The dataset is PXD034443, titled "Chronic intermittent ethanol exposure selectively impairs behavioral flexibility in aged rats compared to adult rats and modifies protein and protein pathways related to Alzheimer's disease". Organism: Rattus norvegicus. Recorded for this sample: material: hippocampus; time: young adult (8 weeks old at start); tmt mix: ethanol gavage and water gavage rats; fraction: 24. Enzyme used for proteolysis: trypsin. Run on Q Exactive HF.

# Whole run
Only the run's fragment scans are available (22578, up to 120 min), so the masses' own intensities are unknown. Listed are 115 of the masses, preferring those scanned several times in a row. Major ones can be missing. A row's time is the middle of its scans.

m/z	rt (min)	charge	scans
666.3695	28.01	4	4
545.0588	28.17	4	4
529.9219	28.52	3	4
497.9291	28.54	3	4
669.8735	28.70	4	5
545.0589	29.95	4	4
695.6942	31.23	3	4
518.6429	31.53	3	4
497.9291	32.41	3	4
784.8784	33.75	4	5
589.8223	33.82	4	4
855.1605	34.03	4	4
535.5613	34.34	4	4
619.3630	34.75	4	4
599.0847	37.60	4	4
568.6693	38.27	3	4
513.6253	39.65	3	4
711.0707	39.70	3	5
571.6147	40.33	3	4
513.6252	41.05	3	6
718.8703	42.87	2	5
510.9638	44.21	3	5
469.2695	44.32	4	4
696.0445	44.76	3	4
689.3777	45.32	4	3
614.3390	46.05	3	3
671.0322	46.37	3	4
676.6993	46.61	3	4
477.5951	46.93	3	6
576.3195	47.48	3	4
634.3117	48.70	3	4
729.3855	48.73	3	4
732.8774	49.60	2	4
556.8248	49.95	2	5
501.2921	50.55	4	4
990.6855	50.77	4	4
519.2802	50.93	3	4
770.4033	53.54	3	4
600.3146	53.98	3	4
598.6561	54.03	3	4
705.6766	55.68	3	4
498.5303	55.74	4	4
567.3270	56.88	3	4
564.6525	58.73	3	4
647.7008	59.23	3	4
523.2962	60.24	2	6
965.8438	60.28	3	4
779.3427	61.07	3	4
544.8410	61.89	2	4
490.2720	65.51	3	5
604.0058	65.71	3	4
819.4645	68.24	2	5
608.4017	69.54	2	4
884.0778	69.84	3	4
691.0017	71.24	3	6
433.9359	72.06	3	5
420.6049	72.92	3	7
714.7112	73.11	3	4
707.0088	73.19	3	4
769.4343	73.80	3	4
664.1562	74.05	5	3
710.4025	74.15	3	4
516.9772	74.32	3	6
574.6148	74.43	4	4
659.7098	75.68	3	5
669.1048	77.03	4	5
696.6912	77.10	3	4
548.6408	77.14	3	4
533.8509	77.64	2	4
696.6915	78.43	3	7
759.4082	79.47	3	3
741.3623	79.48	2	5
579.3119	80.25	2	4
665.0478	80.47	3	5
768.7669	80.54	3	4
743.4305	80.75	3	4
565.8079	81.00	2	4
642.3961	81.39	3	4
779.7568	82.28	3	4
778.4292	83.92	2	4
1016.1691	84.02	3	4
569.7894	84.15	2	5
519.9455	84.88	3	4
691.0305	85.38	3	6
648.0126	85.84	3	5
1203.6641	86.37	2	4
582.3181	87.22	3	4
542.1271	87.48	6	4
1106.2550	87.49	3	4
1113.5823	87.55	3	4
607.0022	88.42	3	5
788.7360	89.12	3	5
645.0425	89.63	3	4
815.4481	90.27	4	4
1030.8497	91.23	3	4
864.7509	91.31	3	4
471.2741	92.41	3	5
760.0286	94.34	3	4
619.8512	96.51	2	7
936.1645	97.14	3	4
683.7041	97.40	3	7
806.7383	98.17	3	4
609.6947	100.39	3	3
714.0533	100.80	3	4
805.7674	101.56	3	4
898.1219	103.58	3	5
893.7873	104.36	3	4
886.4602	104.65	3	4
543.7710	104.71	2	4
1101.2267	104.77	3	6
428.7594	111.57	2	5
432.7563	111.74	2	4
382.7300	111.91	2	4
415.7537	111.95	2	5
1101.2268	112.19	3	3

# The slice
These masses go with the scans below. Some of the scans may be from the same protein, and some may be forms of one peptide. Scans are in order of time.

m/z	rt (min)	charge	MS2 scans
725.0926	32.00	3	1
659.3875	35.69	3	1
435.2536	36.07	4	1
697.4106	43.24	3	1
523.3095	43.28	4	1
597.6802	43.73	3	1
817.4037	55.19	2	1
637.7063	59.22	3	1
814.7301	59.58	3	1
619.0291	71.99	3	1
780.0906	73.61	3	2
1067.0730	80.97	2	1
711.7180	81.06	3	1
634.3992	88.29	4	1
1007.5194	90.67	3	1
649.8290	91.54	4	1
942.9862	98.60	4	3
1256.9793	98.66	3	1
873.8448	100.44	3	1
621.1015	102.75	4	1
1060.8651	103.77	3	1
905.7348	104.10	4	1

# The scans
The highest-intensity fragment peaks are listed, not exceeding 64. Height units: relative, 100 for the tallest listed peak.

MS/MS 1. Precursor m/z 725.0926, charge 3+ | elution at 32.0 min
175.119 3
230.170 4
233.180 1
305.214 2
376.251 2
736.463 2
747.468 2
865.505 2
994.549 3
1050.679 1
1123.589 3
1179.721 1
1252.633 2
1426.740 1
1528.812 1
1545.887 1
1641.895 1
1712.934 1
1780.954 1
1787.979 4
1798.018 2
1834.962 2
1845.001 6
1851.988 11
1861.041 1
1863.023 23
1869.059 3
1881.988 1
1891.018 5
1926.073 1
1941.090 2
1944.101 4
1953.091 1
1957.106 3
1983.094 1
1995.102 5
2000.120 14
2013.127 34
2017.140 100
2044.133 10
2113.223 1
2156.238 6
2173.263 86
Best candidate: [TMTpro]-ALK[TMTpro]EEEEK[TMTpro]ER, probability 0.90
Source protein: Ribonucleoside-diphosphate reductase (Rrm1, A0A8I5Y915)
Assigned peaks:
- y1, 175.119
- cleaved tag, 305.214
- b1, 376.251
- y3, 736.463
- y4, 865.505
- y5, 994.549
- b4, 1050.679
- y6, 1123.589
- b5, 1179.721
- y7, 1252.633
- y9, 1798.018
- p, 2173.263

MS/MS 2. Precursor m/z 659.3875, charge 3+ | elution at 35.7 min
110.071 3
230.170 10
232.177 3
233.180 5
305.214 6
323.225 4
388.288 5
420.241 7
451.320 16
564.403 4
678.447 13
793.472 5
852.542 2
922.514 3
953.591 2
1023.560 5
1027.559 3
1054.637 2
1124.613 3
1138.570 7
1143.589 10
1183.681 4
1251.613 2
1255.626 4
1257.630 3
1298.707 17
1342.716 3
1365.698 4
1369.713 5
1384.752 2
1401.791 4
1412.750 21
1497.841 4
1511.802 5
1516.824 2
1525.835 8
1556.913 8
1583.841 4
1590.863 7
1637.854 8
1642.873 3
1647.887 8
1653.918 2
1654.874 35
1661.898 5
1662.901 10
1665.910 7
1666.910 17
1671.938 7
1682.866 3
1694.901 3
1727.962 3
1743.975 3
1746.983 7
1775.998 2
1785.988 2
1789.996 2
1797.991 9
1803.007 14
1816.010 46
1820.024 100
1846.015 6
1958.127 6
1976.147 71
Best candidate: [TMTpro]-DK[TMTpro]TTEDNIK[TMTpro], probability 0.99
Source protein: Hsc70-interacting protein (St13, P50503)
Assigned peaks:
- cleaved tag, 305.214
- b1, 420.241
- y1, 451.320
- y2, 564.403
- y3, 678.447
- y4, 793.472
- b2, 852.542
- y5, 922.514
- b3, 953.591
- y6, 1023.560
- b4, 1054.637
- y7, 1124.613
- b5, 1183.681
- b6, 1298.707
- a7, 1384.752
- b7, 1412.750
- a8, 1497.841
- b8, 1525.835
- y8, 1556.913
- p, 1976.147

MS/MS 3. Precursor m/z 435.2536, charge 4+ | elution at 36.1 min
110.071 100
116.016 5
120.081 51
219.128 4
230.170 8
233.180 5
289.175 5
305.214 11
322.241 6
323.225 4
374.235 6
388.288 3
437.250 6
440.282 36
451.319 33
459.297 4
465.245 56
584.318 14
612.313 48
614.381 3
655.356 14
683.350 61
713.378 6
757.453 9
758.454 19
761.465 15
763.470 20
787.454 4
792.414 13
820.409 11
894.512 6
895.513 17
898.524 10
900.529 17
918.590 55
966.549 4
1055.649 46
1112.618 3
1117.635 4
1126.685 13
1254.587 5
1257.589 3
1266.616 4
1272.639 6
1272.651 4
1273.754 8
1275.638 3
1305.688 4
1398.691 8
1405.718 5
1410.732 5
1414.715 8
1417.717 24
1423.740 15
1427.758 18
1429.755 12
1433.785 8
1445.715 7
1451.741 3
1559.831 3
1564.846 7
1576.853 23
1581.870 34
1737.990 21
Best candidate: none found

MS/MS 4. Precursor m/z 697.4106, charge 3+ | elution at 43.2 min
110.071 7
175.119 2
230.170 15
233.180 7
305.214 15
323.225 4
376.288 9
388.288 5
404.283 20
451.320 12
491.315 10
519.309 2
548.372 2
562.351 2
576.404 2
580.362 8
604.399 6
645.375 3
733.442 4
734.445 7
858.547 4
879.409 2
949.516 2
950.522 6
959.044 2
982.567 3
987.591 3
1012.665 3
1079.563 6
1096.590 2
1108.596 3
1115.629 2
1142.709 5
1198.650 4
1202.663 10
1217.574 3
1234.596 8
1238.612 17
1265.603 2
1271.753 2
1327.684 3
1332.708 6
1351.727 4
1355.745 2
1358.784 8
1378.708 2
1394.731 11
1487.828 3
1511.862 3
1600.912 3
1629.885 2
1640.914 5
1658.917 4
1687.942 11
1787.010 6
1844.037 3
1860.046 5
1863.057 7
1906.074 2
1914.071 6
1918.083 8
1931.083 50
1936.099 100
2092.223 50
Best candidate: [TMTpro]-VSIESEEK[TMTpro]EK[TMTpro], probability 0.90
Source protein: Arginyl-tRNA--protein transferase 1 (Ate1, A0A8I6AL43)
Assigned peaks:
- cleaved tag, 305.214
- a1, 376.288
- b1, 404.283
- y1, 451.320
- b2, 491.315
- y2-H2O, 562.351
- a3, 576.404
- y2, 580.362
- b3, 604.399
- b4, 733.442
- b6, 949.516
- y3, 1012.665

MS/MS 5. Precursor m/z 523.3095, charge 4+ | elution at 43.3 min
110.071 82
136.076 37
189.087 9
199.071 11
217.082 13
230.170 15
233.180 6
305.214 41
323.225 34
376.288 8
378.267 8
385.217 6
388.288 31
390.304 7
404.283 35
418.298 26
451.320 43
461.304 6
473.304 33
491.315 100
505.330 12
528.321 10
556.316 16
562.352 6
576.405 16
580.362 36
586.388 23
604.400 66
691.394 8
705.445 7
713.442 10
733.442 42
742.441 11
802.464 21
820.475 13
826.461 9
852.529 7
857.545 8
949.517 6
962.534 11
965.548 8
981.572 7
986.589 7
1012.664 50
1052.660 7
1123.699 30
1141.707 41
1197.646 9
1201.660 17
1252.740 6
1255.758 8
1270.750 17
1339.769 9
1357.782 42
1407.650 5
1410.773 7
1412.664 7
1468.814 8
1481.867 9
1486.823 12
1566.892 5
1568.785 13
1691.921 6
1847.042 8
Same neutral mass as scan 4, at another charge and at about the same time. The peaks in common include that scan's b1, b2, b3, b4, b6, y1, y2 and y3.
Best candidate: [TMTpro]-VSIESEEK[TMTpro]EK[TMTpro], probability 0.99
Source protein: Arginyl-tRNA--protein transferase 1 (Ate1, A0A8I6AL43)
Assigned peaks:
- int. ES-CO, 189.087
- int. ES-H2O, 199.071
- int. ES, 217.082
- cleaved tag, 305.214
- a1, 376.288
- b1, 404.283
- y1, 451.320
- b2-H2O, 473.304
- b2, 491.315
- y2-H2O, 562.352
- a3, 576.405
- y2, 580.362
- b3-H2O, 586.388
- b3, 604.400
- int. EEK[TMTpro], 691.394
- a4, 705.445
- b4, 733.442
- b5-H2O, 802.464
- b5, 820.475
- b6, 949.517
- y3, 1012.664
- y4-H2O, 1123.699
- y4, 1141.707
- y5-H2O, 1252.740
- y5, 1270.750
- y6-H2O, 1339.769
- y6, 1357.782
- y7-H2O, 1468.814
- y7, 1486.823

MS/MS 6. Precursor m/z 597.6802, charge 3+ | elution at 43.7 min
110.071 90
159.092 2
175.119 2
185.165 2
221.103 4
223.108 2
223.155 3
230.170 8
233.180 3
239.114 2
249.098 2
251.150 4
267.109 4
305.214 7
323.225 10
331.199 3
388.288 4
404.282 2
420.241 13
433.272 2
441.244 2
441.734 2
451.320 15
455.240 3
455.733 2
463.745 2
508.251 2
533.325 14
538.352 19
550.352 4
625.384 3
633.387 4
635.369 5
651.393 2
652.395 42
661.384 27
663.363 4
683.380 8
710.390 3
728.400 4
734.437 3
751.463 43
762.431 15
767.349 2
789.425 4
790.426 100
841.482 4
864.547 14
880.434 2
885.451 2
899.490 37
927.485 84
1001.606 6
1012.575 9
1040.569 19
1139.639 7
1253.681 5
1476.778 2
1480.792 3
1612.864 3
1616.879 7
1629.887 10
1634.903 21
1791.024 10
Best candidate: [TMTpro]-DLQEHLVNSK[TMTpro], probability 0.99
Source protein: A-kinase anchoring protein 9 (Akap9, A0A0G2K548)
Assigned peaks:
- immonium H, 110.071
- int. HL-CO, 223.155
- int. EH-CO, 239.114
- int. EH-H2O, 249.098
- int. HL, 251.150
- int. EH, 267.109
- cleaved tag, 305.214
- b1, 420.241
- y1, 451.320
- b5-H2O++, 455.240
- b5-NH3++, 455.733
- int. LQEH, 508.251
- b2, 533.325
- y2, 538.352
- a3, 633.387
- y3-NH3, 635.369
- y3, 652.395
- b3, 661.384
- y4-NH3, 734.437
- y4, 751.463
- a4, 762.431
- b4, 790.426
- y5, 864.547
- a5, 899.490
- b5, 927.485
- y6, 1001.606
- a6, 1012.575
- b6, 1040.569
- b7, 1139.639
- b8, 1253.681
- p, 1791.024

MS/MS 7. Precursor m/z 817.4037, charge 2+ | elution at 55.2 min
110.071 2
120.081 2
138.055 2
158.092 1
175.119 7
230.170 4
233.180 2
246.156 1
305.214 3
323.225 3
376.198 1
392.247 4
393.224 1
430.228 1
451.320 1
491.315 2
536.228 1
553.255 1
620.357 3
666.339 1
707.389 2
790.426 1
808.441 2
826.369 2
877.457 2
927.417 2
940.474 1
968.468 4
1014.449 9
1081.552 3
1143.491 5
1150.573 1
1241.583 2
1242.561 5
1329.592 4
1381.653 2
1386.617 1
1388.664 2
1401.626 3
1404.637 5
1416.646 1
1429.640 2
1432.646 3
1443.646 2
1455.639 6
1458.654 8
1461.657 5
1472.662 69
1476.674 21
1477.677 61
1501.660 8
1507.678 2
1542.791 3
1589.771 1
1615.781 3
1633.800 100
Best candidate: [TMTpro]-SVESTC[Carbamidomethyl]LC[Carbamidomethyl]FAR, probability 0.99
Source protein: E3 ubiquitin-protein ligase TRIP12 (Trip12, F1LP64)
Assigned peaks:
- immonium F, 120.081
- y1-NH3, 158.092
- y1, 175.119
- y2, 246.156
- cleaved tag, 305.214
- y3-NH3, 376.198
- b1, 392.247
- y3, 393.224
- b2, 491.315
- y4-NH3, 536.228
- y4, 553.255
- b3, 620.357
- y5, 666.339
- b4, 707.389
- b5-H2O, 790.426
- b5, 808.441
- y6, 826.369
- y7, 927.417
- a6, 940.474
- b6, 968.468
- y8, 1014.449
- b7, 1081.552
- y9, 1143.491
- b8, 1241.583
- y10, 1242.561
- p, 1633.800

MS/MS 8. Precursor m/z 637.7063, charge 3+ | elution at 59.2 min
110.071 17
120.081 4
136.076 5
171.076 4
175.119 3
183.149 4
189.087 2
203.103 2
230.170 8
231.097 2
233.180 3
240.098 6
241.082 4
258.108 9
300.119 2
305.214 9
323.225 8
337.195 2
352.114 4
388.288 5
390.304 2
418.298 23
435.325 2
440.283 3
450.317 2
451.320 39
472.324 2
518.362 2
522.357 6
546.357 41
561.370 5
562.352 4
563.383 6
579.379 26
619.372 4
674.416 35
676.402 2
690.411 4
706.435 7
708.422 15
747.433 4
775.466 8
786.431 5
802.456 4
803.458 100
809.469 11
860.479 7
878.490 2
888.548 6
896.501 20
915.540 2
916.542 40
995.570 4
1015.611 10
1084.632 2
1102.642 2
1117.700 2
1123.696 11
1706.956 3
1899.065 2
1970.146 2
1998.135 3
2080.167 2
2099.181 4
Best candidate: [TMTpro]-LQQELVSTEQK[TMTpro], probability 0.99
Source protein: A-kinase anchoring protein 9 (Akap9, A0A0G2K548)
Assigned peaks:
- int. ST-H2O, 171.076
- int. ST, 189.087
- int. TE-CO, 203.103
- int. TE, 231.097
- int. QE-H2O, 240.098
- int. QE, 258.108
- cleaved tag, 305.214
- a1, 390.304
- b1, 418.298
- y1, 451.320
- a2, 518.362
- b2, 546.357
- y2-H2O, 561.370
- y2-NH3, 562.352
- y2, 579.379
- b3, 674.416
- y3-H2O, 690.411
- y3, 708.422
- a4, 775.466
- b4-NH3, 786.431
- b4, 803.458
- y4, 809.469
- y5-H2O, 878.490
- a5, 888.548
- y5, 896.501
- b5, 916.542
- y6, 995.570
- b6, 1015.611
- b7-H2O, 1084.632
- b7, 1102.642

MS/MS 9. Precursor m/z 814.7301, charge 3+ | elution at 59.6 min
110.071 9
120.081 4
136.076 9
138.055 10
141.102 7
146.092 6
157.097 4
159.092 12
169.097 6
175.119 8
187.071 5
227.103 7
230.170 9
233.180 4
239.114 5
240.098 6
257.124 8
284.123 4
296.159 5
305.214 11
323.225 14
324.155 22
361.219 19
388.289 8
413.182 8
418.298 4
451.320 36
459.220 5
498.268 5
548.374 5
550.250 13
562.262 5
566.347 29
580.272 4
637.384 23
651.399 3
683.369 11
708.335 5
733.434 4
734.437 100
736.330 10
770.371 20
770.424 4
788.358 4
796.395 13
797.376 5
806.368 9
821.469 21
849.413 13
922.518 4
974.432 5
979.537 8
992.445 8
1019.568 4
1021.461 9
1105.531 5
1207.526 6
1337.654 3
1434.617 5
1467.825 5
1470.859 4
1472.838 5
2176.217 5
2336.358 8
Best candidate: QQPPEPEWIGDGEGTSPADK[TMTpro], probability 0.99
Source protein: ATP-binding cassette sub-family F member 1 (Abcf1, Q6MG08)
Assigned peaks:
- int. PA-CO, 141.102
- immonium W, 159.092
- int. PA, 169.097
- int. GE, 187.071
- int. PE, 227.103
- b2-H2O, 239.114
- b2-NH3, 240.098
- b2, 257.124
- int. PAD, 284.123
- cleaved tag, 305.214
- int. PPE, 324.155
- int. PEW, 413.182
- y1, 451.320
- int. PPEPE, 550.250
- b5-H2O, 562.262
- y2, 566.347
- b5, 580.272
- y3, 637.384
- y4, 734.437
- int. PPEPEW, 736.330
- b7-H2O, 788.358
- b7, 806.368
- y5, 821.469
- y6, 922.518
- b8-H2O, 974.432
- y7, 979.537
- b8, 992.445
- b9, 1105.531
- y11, 1337.654

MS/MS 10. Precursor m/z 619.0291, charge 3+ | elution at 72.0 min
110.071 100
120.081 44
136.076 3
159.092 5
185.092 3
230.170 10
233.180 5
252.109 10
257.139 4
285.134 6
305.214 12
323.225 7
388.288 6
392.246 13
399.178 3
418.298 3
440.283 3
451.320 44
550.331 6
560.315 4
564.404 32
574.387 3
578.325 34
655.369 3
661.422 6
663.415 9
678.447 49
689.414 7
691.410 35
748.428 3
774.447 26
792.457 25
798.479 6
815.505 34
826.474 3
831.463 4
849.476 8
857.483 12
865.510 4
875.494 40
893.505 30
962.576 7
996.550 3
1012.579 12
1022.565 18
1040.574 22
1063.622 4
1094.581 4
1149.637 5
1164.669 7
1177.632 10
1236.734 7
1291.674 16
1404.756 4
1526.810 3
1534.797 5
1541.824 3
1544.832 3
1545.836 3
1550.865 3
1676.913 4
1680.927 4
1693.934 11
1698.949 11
Best candidate: [TMTpro]-SWLTTFHNLK[TMTpro], probability 0.99
Source protein: Constitutive coactivator of peroxisome proliferator-activated receptor gamma (Fam120b, A0A0G2K8J8)
Assigned peaks:
- immonium H, 110.071
- immonium F, 120.081
- immonium W, 159.092
- int. HN, 252.109
- int. FH-CO, 257.139
- int. FH, 285.134
- cleaved tag, 305.214
- b1, 392.246
- int. FHN, 399.178
- y1, 451.320
- a2, 550.331
- b2-H2O, 560.315
- y2, 564.404
- b2, 578.325
- y3-NH3, 661.422
- a3, 663.415
- y3, 678.447
- b3, 691.410
- b4-H2O, 774.447
- b4, 792.457
- y4-NH3, 798.479
- y4, 815.505
- a5, 865.510
- b5-H2O, 875.494
- b5, 893.505
- y5, 962.576
- a6, 1012.579
- b6-H2O, 1022.565
- b6, 1040.574
- y6, 1063.622
- a7, 1149.637
- y7, 1164.669
- b7, 1177.632
- b8, 1291.674
- b9, 1404.756

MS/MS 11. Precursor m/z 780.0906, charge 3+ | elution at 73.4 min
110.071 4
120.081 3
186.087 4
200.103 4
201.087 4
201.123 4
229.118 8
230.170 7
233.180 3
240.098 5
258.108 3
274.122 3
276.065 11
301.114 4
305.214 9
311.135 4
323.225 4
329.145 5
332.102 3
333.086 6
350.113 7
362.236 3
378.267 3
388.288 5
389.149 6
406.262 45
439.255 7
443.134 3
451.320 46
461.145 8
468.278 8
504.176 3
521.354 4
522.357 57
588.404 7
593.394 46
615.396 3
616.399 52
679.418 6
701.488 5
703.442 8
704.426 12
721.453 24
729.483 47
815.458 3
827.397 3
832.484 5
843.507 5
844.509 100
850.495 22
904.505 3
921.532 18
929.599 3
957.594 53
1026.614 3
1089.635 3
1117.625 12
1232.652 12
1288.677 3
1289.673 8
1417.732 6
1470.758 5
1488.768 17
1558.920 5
Best candidate: [TMTpro]-TPLIDLC[Carbamidomethyl]DGQAEQAAK[TMTpro], probability 0.99
Source protein: Family with sequence similarity 120 member A (Fam120a, D4AB03)
Assigned peaks:
- int. GQ, 186.087
- int. QA, 200.103
- int. AE, 201.087
- int. ID-CO, 201.123
- int. ID, 229.118
- int. EQ-H2O, 240.098
- int. EQ, 258.108
- int. LC[Carbamidomethyl], 274.122
- int. C[Carbamidomethyl]D, 276.065
- int. DGQ, 301.114
- cleaved tag, 305.214
- int. QAE-H2O, 311.135
- int. QAE, 329.145
- int. C[Carbamidomethyl]DG, 333.086
- a1, 378.267
- int. DLC[Carbamidomethyl], 389.149
- b1, 406.262
- int. PLID, 439.255
- y1, 451.320
- int. C[Carbamidomethyl]DGQ, 461.145
- int. DLC[Carbamidomethyl]D, 504.176
- y2, 522.357
- a3, 588.404
- y3, 593.394
- b3, 616.399
- a4, 701.488
- y4-H2O, 703.442
- y4-NH3, 704.426
- y4, 721.453
- b4, 729.483
- y5-H2O, 832.484
- b5, 844.509
- y5, 850.495
- y6-NH3, 904.505
- y6, 921.532
- a6, 929.599
- b6, 957.594
- a7, 1089.635
- b7, 1117.625
- b8, 1232.652
- b9, 1289.673
- b10, 1417.732
- b11-H2O, 1470.758
- b11, 1488.768

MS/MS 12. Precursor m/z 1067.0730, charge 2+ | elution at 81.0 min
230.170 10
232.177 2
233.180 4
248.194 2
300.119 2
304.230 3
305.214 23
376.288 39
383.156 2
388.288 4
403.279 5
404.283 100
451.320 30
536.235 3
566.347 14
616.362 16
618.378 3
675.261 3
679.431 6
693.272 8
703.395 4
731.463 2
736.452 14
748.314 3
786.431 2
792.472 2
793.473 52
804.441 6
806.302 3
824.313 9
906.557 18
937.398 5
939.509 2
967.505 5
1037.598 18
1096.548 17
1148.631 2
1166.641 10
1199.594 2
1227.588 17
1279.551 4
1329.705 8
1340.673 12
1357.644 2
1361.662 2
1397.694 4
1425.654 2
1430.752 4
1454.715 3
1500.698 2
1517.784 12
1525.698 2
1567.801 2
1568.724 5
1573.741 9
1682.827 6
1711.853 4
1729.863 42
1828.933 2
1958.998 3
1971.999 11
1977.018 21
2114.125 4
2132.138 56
Best candidate: [TMTpro]-VPDSTYEMIGGLDK[TMTpro], probability 0.99
Source protein: 26S proteasome regulatory subunit 8 (Psmc5, P62198)
Assigned peaks:
- int. PDS, 300.119
- cleaved tag, 305.214
- a1, 376.288
- b1, 404.283
- y1, 451.320
- y2, 566.347
- b3, 616.362
- y3, 679.431
- int. PDSTYE, 693.272
- b4, 703.395
- y4, 736.452
- b5-H2O, 786.431
- y5, 793.473
- b5, 804.441
- y6, 906.557
- a6, 939.509
- b6, 967.505
- y7, 1037.598
- b7, 1096.548
- y8-H2O, 1148.631
- y8, 1166.641
- a8, 1199.594
- b8, 1227.588
- y9, 1329.705
- b9, 1340.673
- b10, 1397.694
- y10, 1430.752
- b11, 1454.715
- y11, 1517.784
- b12, 1567.801
- b13, 1682.827
- y13-H2O, 1711.853
- y13, 1729.863

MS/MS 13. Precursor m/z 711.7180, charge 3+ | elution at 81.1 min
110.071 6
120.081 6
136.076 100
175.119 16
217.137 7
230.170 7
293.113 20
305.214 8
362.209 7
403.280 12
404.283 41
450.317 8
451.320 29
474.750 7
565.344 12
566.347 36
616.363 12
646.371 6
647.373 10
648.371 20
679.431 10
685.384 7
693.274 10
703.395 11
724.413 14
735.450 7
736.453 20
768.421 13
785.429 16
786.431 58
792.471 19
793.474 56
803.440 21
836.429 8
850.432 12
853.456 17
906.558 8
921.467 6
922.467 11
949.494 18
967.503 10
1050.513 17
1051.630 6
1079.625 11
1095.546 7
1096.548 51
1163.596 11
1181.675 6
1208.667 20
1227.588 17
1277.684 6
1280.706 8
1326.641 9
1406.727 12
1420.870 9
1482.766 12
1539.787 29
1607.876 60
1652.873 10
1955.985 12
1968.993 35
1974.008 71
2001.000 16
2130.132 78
The same neutral mass as scan 12, at another charge and at about the same time. Recurring here: scan 12's b7, b8, y1, y2, y3, y4, y5 and y6.
Best candidate: [TMTpro]-VPDSTYEMIGGLDK[TMTpro], probability 0.99
Source protein: 26S proteasome regulatory subunit 8 (Psmc5, P62198)
Assigned peaks:
- immonium Y, 136.076
- cleaved tag, 305.214
- b1, 404.283
- y1, 451.320
- y2, 566.347
- b3, 616.363
- y3, 679.431
- b4-H2O, 685.384
- int. PDSTYE, 693.274
- b4, 703.395
- y4, 736.453
- b5-H2O, 786.431
- y5, 793.474
- y6, 906.558
- b6-H2O, 949.494
- b6, 967.503
- b7, 1096.548
- b8, 1227.588

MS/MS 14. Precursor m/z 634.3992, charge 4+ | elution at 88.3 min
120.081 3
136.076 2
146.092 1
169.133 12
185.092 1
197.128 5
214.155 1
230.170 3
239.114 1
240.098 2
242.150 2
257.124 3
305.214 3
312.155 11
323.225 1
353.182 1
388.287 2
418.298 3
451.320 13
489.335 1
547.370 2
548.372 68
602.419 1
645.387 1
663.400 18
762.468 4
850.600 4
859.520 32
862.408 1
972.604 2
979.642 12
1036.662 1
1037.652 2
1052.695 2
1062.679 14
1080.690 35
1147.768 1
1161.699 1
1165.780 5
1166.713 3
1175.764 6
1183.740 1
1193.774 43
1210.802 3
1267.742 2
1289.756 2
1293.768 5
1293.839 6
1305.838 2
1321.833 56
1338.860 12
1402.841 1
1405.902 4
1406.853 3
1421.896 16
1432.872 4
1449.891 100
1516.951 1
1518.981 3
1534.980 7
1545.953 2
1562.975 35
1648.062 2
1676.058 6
Best candidate: [TMTpro]-LK[TMTpro]ETLQQLLPVDPK[TMTpro], probability 0.99
Source protein: Trans-Golgi network integral membrane protein TGN38 (Ttgn1, P19814)
Assigned peaks:
- int. PV-CO, 169.133
- int. PV, 197.128
- int. LQ-CO, 214.155
- int. LQ, 242.150
- int. QQ, 257.124
- cleaved tag, 305.214
- int. PVD, 312.155
- b1, 418.298
- y1, 451.320
- y2, 548.372
- y3-H2O, 645.387
- y3, 663.400
- y4, 762.468
- b2, 850.600
- y5, 859.520
- y6, 972.604
- b3, 979.642
- a4, 1052.695
- b4-H2O, 1062.679
- b4, 1080.690
- a5, 1165.780
- b5-H2O, 1175.764
- b5, 1193.774
- a6, 1293.839
- b6, 1321.833
- a7, 1421.896
- b7-NH3, 1432.872
- b7, 1449.891
- a8, 1534.980
- b8-NH3, 1545.953
- b8, 1562.975
- a9, 1648.062
- b9, 1676.058

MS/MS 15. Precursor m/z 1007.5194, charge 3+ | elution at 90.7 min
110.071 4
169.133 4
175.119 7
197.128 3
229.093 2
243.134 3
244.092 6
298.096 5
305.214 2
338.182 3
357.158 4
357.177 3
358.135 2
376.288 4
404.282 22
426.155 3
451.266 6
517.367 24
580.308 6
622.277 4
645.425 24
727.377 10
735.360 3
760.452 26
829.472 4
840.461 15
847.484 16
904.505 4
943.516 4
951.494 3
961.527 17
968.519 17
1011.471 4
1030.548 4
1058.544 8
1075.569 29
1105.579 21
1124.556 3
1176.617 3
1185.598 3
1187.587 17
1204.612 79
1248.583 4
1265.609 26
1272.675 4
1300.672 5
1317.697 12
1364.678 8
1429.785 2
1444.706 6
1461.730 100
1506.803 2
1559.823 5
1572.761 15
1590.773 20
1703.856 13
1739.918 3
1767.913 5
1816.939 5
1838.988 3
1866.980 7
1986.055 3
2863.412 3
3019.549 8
Best candidate: [TMTpro]-VIQDSNNELLEPVC[Carbamidomethyl]HQLFELYR, probability 0.99
Source protein: Hyccin PI4KA lipid kinase complex subunit 2 (Hycc2, A0ABK0LQQ4)
Assigned peaks:
- immonium H, 110.071
- int. PV-CO, 169.133
- y1, 175.119
- int. PV, 197.128
- int. NN, 229.093
- int. EL, 243.134
- int. QD, 244.092
- int. C[Carbamidomethyl]H, 298.096
- cleaved tag, 305.214
- y2, 338.182
- int. PVC[Carbamidomethyl], 357.158
- int. IQD, 357.177
- int. NNE, 358.135
- a1, 376.288
- b1, 404.282
- int. C[Carbamidomethyl]HQ, 426.155
- y3, 451.266
- b2, 517.367
- y4, 580.308
- int. PVC[Carbamidomethyl]HQ, 622.277
- b3, 645.425
- y5, 727.377
- int. PVC[Carbamidomethyl]HQL, 735.360
- b4, 760.452
- b5-H2O, 829.472
- y6, 840.461
- b5, 847.484
- b6-H2O, 943.516
- y7-NH3, 951.494
- b6, 961.527
- y7, 968.519
- b7-NH3, 1058.544
- b7, 1075.569
- y8, 1105.579
- a8, 1176.617
- b8-NH3, 1187.587
- b8, 1204.612
- y9-NH3, 1248.583
- y9, 1265.609
- b9-NH3, 1300.672
- b9, 1317.697
- y10, 1364.678
- y11-NH3, 1444.706
- y11, 1461.730
- b11, 1559.823
- y12-H2O, 1572.761
- y12, 1590.773
- y13, 1703.856
- y14, 1816.939

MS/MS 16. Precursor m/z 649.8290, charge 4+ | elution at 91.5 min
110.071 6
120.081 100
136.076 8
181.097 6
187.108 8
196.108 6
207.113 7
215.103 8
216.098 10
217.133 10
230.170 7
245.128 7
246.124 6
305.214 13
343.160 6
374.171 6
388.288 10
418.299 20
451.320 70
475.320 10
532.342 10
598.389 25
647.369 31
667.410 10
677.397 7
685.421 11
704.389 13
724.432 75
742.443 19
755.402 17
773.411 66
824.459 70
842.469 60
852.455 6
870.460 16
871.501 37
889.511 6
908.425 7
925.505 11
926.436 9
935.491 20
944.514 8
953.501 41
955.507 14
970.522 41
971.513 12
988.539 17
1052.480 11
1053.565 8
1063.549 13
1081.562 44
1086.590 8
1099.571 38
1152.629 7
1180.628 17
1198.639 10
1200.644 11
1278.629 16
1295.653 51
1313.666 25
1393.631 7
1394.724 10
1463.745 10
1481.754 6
Best candidate: no reliable match

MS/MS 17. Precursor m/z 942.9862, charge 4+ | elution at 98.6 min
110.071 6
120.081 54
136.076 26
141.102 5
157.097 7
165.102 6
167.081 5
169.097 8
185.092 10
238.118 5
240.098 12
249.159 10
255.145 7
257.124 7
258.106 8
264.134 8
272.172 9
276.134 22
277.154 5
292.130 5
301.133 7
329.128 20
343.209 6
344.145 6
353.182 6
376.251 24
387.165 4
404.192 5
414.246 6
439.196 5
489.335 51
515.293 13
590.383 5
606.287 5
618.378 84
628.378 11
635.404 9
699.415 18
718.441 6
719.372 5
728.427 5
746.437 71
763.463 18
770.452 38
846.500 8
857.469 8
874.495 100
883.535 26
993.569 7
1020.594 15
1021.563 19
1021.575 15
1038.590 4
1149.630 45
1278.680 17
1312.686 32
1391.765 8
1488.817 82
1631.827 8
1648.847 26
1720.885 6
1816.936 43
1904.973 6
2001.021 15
Best candidate: [TMTpro]-ALEQQFQYILDDPSPAC[Carbamidomethyl]PLEEHLAALTAAPR, probability 0.99
Source protein: Palmitoyl thioesterase CPT1C (Cpt1c, F1LN46)
Assigned peaks:
- immonium H, 110.071
- immonium F, 120.081
- immonium Y, 136.076
- int. PA-CO, 141.102
- int. PS-CO, 157.097
- int. PS-H2O, 167.081
- int. PA, 169.097
- int. PS, 185.092
- int. EQ-H2O, 240.098
- int. YI-CO, 249.159
- y2-NH3, 255.145
- int. QQ, 257.124
- int. EQ, 258.106
- int. QY-CO, 264.134
- y2, 272.172
- int. QF, 276.134
- int. YI, 277.154
- int. QY, 292.130
- int. PAC[Carbamidomethyl], 329.128
- y3, 343.209
- int. LDD, 344.145
- int. PSPA, 353.182
- b1, 376.251
- int. QQF, 404.192
- y4, 414.246
- int. FQY, 439.196
- b2, 489.335
- y5, 515.293
- a3, 590.383
- int. PLEEH, 606.287
- b3, 618.378
- y6, 628.378
- y7, 699.415
- a4, 718.441
- int. PLEEHL, 719.372
- b4-H2O, 728.427
- b4, 746.437
- y8, 770.452
- a5, 846.500
- b5-NH3, 857.469
- b5, 874.495
- y9, 883.535
- a6, 993.569
- y10, 1020.594
- b6, 1021.563
- b7, 1149.630
- y12, 1278.680
- b8, 1312.686
- y13, 1391.765
- y14, 1488.817
- y15-NH3, 1631.827
- y15, 1648.847
- y17, 1816.936
- y19, 2001.021

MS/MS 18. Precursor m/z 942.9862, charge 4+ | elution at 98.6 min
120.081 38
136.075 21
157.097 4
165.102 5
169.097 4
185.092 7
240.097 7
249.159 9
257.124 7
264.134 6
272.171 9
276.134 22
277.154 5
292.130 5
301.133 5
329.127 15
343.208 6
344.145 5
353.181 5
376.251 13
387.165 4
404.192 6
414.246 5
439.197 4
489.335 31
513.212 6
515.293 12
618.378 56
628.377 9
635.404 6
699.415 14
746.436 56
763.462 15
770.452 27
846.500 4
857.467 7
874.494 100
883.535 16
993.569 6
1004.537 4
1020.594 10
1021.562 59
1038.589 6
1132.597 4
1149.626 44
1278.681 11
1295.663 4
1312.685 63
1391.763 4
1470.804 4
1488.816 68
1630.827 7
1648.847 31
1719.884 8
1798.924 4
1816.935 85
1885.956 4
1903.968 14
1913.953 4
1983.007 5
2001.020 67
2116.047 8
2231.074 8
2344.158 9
The same precursor as scan 17 and at about the same time. Recurring here: that scan's y9, y10, y12, y13, y14, y15, y17 and y19.
Best candidate: [TMTpro]-ALEQQFQYILDDPSPAC[Carbamidomethyl]PLEEHLAALTAAPR, probability 0.99
Source protein: Palmitoyl thioesterase CPT1C (Cpt1c, F1LN46)
Assigned peaks:
- immonium F, 120.081
- immonium Y, 136.075
- int. PS-CO, 157.097
- int. PA, 169.097
- int. PS, 185.092
- int. YI-CO, 249.159
- int. QQ, 257.124
- int. QY-CO, 264.134
- y2, 272.171
- int. QF, 276.134
- int. YI, 277.154
- int. QY, 292.130
- int. PAC[Carbamidomethyl], 329.127
- y3, 343.208
- int. LDD, 344.145
- int. PSPA, 353.181
- b1, 376.251
- int. QQF, 404.192
- y4, 414.246
- int. FQY, 439.197
- b2, 489.335
- int. PSPAC[Carbamidomethyl], 513.212
- y5, 515.293
- b3, 618.378
- y6, 628.377
- y7, 699.415
- b4, 746.436
- y8, 770.452
- a5, 846.500
- b5-NH3, 857.467
- b5, 874.494
- y9, 883.535
- a6, 993.569
- b6-NH3, 1004.537
- y10, 1020.594
- b6, 1021.562
- b7-NH3, 1132.597
- b7, 1149.626
- y12, 1278.681
- b8-NH3, 1295.663
- b8, 1312.685
- y13, 1391.763
- y14-H2O, 1470.804
- y14, 1488.816
- y15-H2O, 1630.827
- y15, 1648.847
- y16, 1719.884
- y17-H2O, 1798.924
- y17, 1816.935
- y18-H2O, 1885.956
- y18, 1903.968
- y19-H2O, 1983.007
- y19, 2001.020
- y20, 2116.047
- y21, 2231.074
- y22, 2344.158

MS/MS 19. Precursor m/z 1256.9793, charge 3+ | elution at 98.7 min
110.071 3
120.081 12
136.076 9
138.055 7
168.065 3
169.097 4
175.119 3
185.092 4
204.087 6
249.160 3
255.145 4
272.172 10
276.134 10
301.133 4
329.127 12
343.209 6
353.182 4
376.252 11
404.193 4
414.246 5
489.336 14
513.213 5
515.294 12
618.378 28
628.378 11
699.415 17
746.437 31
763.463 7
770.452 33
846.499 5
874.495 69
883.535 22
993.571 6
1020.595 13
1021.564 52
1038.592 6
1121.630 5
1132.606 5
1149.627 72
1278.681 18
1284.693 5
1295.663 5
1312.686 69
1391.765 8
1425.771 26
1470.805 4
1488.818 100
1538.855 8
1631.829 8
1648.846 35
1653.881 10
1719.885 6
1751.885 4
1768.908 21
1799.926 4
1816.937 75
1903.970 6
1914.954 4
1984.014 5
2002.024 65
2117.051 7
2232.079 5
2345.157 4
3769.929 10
The same neutral mass as scan 17, in a different charge state and at about the same time. Shared peaks include that scan's y8, y9, y10, y12, y13, y14, y15 and y17.
Best candidate: [TMTpro]-ALEQQFQYILDDPSPAC[Carbamidomethyl]PLEEHLAALTAAPR, probability 0.99
Source protein: Palmitoyl thioesterase CPT1C (Cpt1c, F1LN46)
Assigned peaks:
- immonium H, 110.071
- immonium F, 120.081
- immonium Y, 136.076
- int. PA, 169.097
- y1, 175.119
- int. PS, 185.092
- y2-NH3, 255.145
- y2, 272.172
- int. QF, 276.134
- int. PAC[Carbamidomethyl], 329.127
- y3, 343.209
- int. PSPA, 353.182
- b1, 376.252
- int. QQF, 404.193
- y4, 414.246
- b2, 489.336
- int. PSPAC[Carbamidomethyl], 513.213
- y5, 515.294
- b3, 618.378
- y6, 628.378
- y7, 699.415
- b4, 746.437
- y8, 770.452
- a5, 846.499
- b5, 874.495
- y9, 883.535
- a6, 993.571
- y10, 1020.595
- b6, 1021.564
- a7, 1121.630
- b7-NH3, 1132.606
- b7, 1149.627
- y12, 1278.681
- a8, 1284.693
- b8-NH3, 1295.663
- b8, 1312.686
- y13, 1391.765
- b9, 1425.771
- y14-H2O, 1470.805
- y14, 1488.818
- b10, 1538.855
- y15-NH3, 1631.829
- y15, 1648.846
- b11, 1653.881
- y16, 1719.885
- b12-NH3, 1751.885
- b12, 1768.908
- y17-NH3, 1799.926
- y17, 1816.937
- y18, 1903.970

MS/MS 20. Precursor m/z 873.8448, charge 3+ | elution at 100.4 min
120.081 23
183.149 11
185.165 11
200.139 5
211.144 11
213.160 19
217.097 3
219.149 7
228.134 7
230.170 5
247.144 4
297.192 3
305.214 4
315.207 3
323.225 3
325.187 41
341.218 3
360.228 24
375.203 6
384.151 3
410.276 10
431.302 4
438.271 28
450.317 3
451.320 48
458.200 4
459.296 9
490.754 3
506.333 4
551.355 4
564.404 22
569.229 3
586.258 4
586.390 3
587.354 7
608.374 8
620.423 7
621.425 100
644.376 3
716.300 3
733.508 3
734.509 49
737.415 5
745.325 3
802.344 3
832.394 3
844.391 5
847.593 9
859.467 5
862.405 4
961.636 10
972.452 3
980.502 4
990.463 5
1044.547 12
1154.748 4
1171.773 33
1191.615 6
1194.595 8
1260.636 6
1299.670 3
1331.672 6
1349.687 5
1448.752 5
Best candidate: VIFVQGGGTGQFSAVPLNLIGLK[TMTpro], probability 0.99
Source protein: Phosphoserine aminotransferase (Psat1, A0A0G2KAC0)
Assigned peaks:
- immonium F, 120.081
- int. PL-CO, 183.149
- a2, 185.165
- int. VQ-CO, 200.139
- int. PL, 211.144
- b2, 213.160
- int. FV-CO, 219.149
- int. VQ, 228.134
- int. FV, 247.144
- cleaved tag, 305.214
- int. PLN, 325.187
- int. LNL, 341.218
- b3, 360.228
- int. FVQ, 375.203
- a4, 431.302
- int. PLNL, 438.271
- y1, 451.320
- b4, 459.296
- int. PLNLI, 551.355
- y2, 564.404
- y8++, 586.390
- b5, 587.354
- int. PLNLIG, 608.374
- y3, 621.425
- b6, 644.376
- y4, 734.509
- y5, 847.593
- b9, 859.467
- y6, 961.636
- b11, 1044.547
- y8-NH3, 1154.748
- y8, 1171.773
- b12, 1191.615
- b13-H2O, 1260.636
- b14-H2O, 1331.672
- b14, 1349.687
- b15, 1448.752

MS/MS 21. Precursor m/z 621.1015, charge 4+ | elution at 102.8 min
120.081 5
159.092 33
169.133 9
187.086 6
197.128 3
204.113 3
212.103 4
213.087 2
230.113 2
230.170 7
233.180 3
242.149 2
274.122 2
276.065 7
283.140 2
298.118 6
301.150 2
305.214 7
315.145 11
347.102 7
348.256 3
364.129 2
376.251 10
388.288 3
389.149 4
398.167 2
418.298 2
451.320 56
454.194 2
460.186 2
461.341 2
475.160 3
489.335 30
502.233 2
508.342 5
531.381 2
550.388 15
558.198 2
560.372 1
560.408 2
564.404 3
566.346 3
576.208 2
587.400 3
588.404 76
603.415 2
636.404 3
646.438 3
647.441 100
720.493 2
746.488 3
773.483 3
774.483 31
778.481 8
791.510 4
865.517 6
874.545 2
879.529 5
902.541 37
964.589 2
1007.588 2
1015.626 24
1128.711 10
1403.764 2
Best candidate: [TMTpro]-AIVWQLLC[Carbamidomethyl]DAQTMPVK[TMTpro], probability 0.99
Source protein: Ecotropic viral integration site 5 (Evi5, A0A8I5ZM01)
Assigned peaks:
- immonium W, 159.092
- int. PV-CO, 169.133
- int. PV, 197.128
- int. QT-H2O, 212.103
- int. QT, 230.113
- int. QL, 242.149
- int. LC[Carbamidomethyl], 274.122
- int. C[Carbamidomethyl]D, 276.065
- int. AQT-H2O, 283.140
- int. AQT, 301.150
- cleaved tag, 305.214
- int. WQ, 315.145
- int. C[Carbamidomethyl]DA, 347.102
- a1, 348.256
- b1, 376.251
- int. LC[Carbamidomethyl]D, 389.149
- y1, 451.320
- int. LC[Carbamidomethyl]DA, 460.186
- a2, 461.341
- int. C[Carbamidomethyl]DAQ, 475.160
- b2, 489.335
- int. LLC[Carbamidomethyl]D, 502.233
- y2, 550.388
- a3, 560.408
- b3, 588.404
- y3, 647.441
- a4, 746.488
- b4, 774.483
- y4, 778.481
- a5, 874.545
- y5, 879.529
- b5, 902.541
- y6, 1007.588
- b6, 1015.626
- b7, 1128.711
- b9, 1403.764

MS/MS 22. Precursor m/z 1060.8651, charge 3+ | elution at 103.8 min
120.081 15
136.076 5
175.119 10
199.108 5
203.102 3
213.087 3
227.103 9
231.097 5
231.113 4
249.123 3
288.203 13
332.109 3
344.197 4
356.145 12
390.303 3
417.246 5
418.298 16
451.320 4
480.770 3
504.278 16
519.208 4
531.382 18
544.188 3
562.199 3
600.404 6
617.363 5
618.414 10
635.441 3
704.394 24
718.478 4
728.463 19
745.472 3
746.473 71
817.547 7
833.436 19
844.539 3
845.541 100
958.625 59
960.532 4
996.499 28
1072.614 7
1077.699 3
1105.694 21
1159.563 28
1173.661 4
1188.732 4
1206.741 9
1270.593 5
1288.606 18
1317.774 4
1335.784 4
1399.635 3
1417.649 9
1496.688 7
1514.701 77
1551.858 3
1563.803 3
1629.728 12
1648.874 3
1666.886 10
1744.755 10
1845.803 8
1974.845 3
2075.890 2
Best candidate: [TMTpro]-ILSQVLFTETDDPEEYYESLSELR, probability 0.99
Source protein: Junction mediating and regulatory protein, p53 cofactor (Jmy, M0R8J3)
Assigned peaks:
- immonium F, 120.081
- immonium Y, 136.076
- y1, 175.119
- int. PE-CO, 199.108
- int. TE-CO, 203.102
- int. DP, 213.087
- int. PE, 227.103
- int. TE, 231.097
- int. FT-H2O, 231.113
- int. FT, 249.123
- y2, 288.203
- int. TDD, 332.109
- int. PEE, 356.145
- a1, 390.303
- y3, 417.246
- b1, 418.298
- y4, 504.278
- int. PEEY, 519.208
- b2, 531.382
- b3-H2O, 600.404
- y5, 617.363
- b3, 618.414
- y6, 704.394
- a4, 718.478
- b4-H2O, 728.463
- b4, 746.473
- a5, 817.547
- y7, 833.436
- b5, 845.541
- b6, 958.625
- y8, 996.499
- a7, 1077.699
- b7, 1105.694
- y9, 1159.563
- b8-H2O, 1188.732
- b8, 1206.741
- y10-H2O, 1270.593
- y10, 1288.606
- b9-H2O, 1317.774
- b9, 1335.784
- y11-H2O, 1399.635
- y11, 1417.649
- y12-H2O, 1496.688
- y12, 1514.701
- b11, 1551.858
- y13, 1629.728
- b12-H2O, 1648.874
- b12, 1666.886
- y14, 1744.755
- y15, 1845.803
- y16, 1974.845
- y17, 2075.890

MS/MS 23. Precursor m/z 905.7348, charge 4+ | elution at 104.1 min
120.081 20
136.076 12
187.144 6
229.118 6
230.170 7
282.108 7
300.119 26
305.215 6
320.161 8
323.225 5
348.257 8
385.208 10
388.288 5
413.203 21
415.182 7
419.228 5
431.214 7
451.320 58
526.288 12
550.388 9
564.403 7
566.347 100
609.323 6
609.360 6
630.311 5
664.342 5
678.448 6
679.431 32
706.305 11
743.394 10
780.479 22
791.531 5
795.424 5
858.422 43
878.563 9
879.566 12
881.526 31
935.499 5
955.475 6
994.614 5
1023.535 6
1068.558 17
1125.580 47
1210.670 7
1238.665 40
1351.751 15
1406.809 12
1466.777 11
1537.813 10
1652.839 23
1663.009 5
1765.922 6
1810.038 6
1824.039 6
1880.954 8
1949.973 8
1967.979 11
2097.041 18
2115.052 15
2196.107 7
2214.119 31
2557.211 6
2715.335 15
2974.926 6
Best candidate: GHHVAQLDPLGILDADLDSFVPSDLITTIDK[TMTpro], probability 0.99
Source protein: 2-oxoglutarate dehydrogenase-like, mitochondrial (Ogdhl, D3ZQD3)
Assigned peaks:
- immonium F, 120.081
- int. LD, 229.118
- int. PSD-H2O, 282.108
- int. PSD, 300.119
- cleaved tag, 305.215
- b4-H2O, 413.203
- int. LDAD, 415.182
- b4, 431.214
- y1, 451.320
- int. PSDLI, 526.288
- y2, 566.347
- int. PLGILD, 609.360
- b6, 630.311
- y3, 679.431
- b7, 743.394
- y4, 780.479
- b8, 858.422
- y5, 881.526
- b9, 955.475
- y6, 994.614
- b10, 1068.558
- b11, 1125.580
- a12, 1210.670
- b12, 1238.665
- b13, 1351.751
- y10, 1406.809
- b14, 1466.777
- b15, 1537.813
- b16, 1652.839
- b17, 1765.922
- b18, 1880.954
- b19-H2O, 1949.973
- b19, 1967.979
- b20-H2O, 2097.041
- b20, 2115.052
- b21-H2O, 2196.107
- b21, 2214.119

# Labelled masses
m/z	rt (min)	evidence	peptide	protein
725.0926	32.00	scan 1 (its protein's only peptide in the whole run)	[TMTpro]-ALK[TMTpro]EEEEK[TMTpro]ER	Rrm1 (rests on one peptide)
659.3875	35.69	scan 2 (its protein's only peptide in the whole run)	[TMTpro]-DK[TMTpro]TTEDNIK[TMTpro]	St13 (rests on one peptide)
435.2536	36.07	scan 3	not assigned	-
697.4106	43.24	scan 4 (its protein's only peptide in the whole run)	[TMTpro]-VSIESEEK[TMTpro]EK[TMTpro]	Ate1 (rests on one peptide)
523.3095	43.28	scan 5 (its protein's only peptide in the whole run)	[TMTpro]-VSIESEEK[TMTpro]EK[TMTpro]	Ate1 (rests on one peptide)
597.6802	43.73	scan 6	[TMTpro]-DLQEHLVNSK[TMTpro]	Akap9
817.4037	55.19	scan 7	[TMTpro]-SVESTC[Carbamidomethyl]LC[Carbamidomethyl]FAR	Trip12
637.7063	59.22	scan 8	[TMTpro]-LQQELVSTEQK[TMTpro]	Akap9
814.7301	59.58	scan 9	QQPPEPEWIGDGEGTSPADK[TMTpro]	Abcf1
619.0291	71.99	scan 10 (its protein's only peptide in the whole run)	[TMTpro]-SWLTTFHNLK[TMTpro]	Fam120b (rests on one peptide)
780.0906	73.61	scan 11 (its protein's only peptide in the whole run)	[TMTpro]-TPLIDLC[Carbamidomethyl]DGQAEQAAK[TMTpro]	Fam120a (rests on one peptide)
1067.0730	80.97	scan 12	[TMTpro]-VPDSTYEMIGGLDK[TMTpro]	Psmc5
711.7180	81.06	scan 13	[TMTpro]-VPDSTYEMIGGLDK[TMTpro]	Psmc5
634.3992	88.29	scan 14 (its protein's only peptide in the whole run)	[TMTpro]-LK[TMTpro]ETLQQLLPVDPK[TMTpro]	Ttgn1 (rests on one peptide)
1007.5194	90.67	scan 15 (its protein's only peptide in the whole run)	[TMTpro]-VIQDSNNELLEPVC[Carbamidomethyl]HQLFELYR	Hycc2 (rests on one peptide)
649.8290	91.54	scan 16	not assigned	-
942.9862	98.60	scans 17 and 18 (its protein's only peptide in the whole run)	[TMTpro]-ALEQQFQYILDDPSPAC[Carbamidomethyl]PLEEHLAALTAAPR	Cpt1c (rests on one peptide)
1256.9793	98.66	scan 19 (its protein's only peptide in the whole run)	[TMTpro]-ALEQQFQYILDDPSPAC[Carbamidomethyl]PLEEHLAALTAAPR	Cpt1c (rests on one peptide)
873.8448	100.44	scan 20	VIFVQGGGTGQFSAVPLNLIGLK[TMTpro]	Psat1
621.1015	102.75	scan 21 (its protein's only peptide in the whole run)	[TMTpro]-AIVWQLLC[Carbamidomethyl]DAQTMPVK[TMTpro]	Evi5 (rests on one peptide)
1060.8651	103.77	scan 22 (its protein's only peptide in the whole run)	[TMTpro]-ILSQVLFTETDDPEEYYESLSELR	Jmy (rests on one peptide)
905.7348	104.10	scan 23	GHHVAQLDPLGILDADLDSFVPSDLITTIDK[TMTpro]	Ogdhl

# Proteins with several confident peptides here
- Scans 6 and 8: 2 peptides of A-kinase anchoring protein 9 (Akap9, A0A0G2K548). These scans cover residues 684-693 and 2324-2334 of its 3847 residues.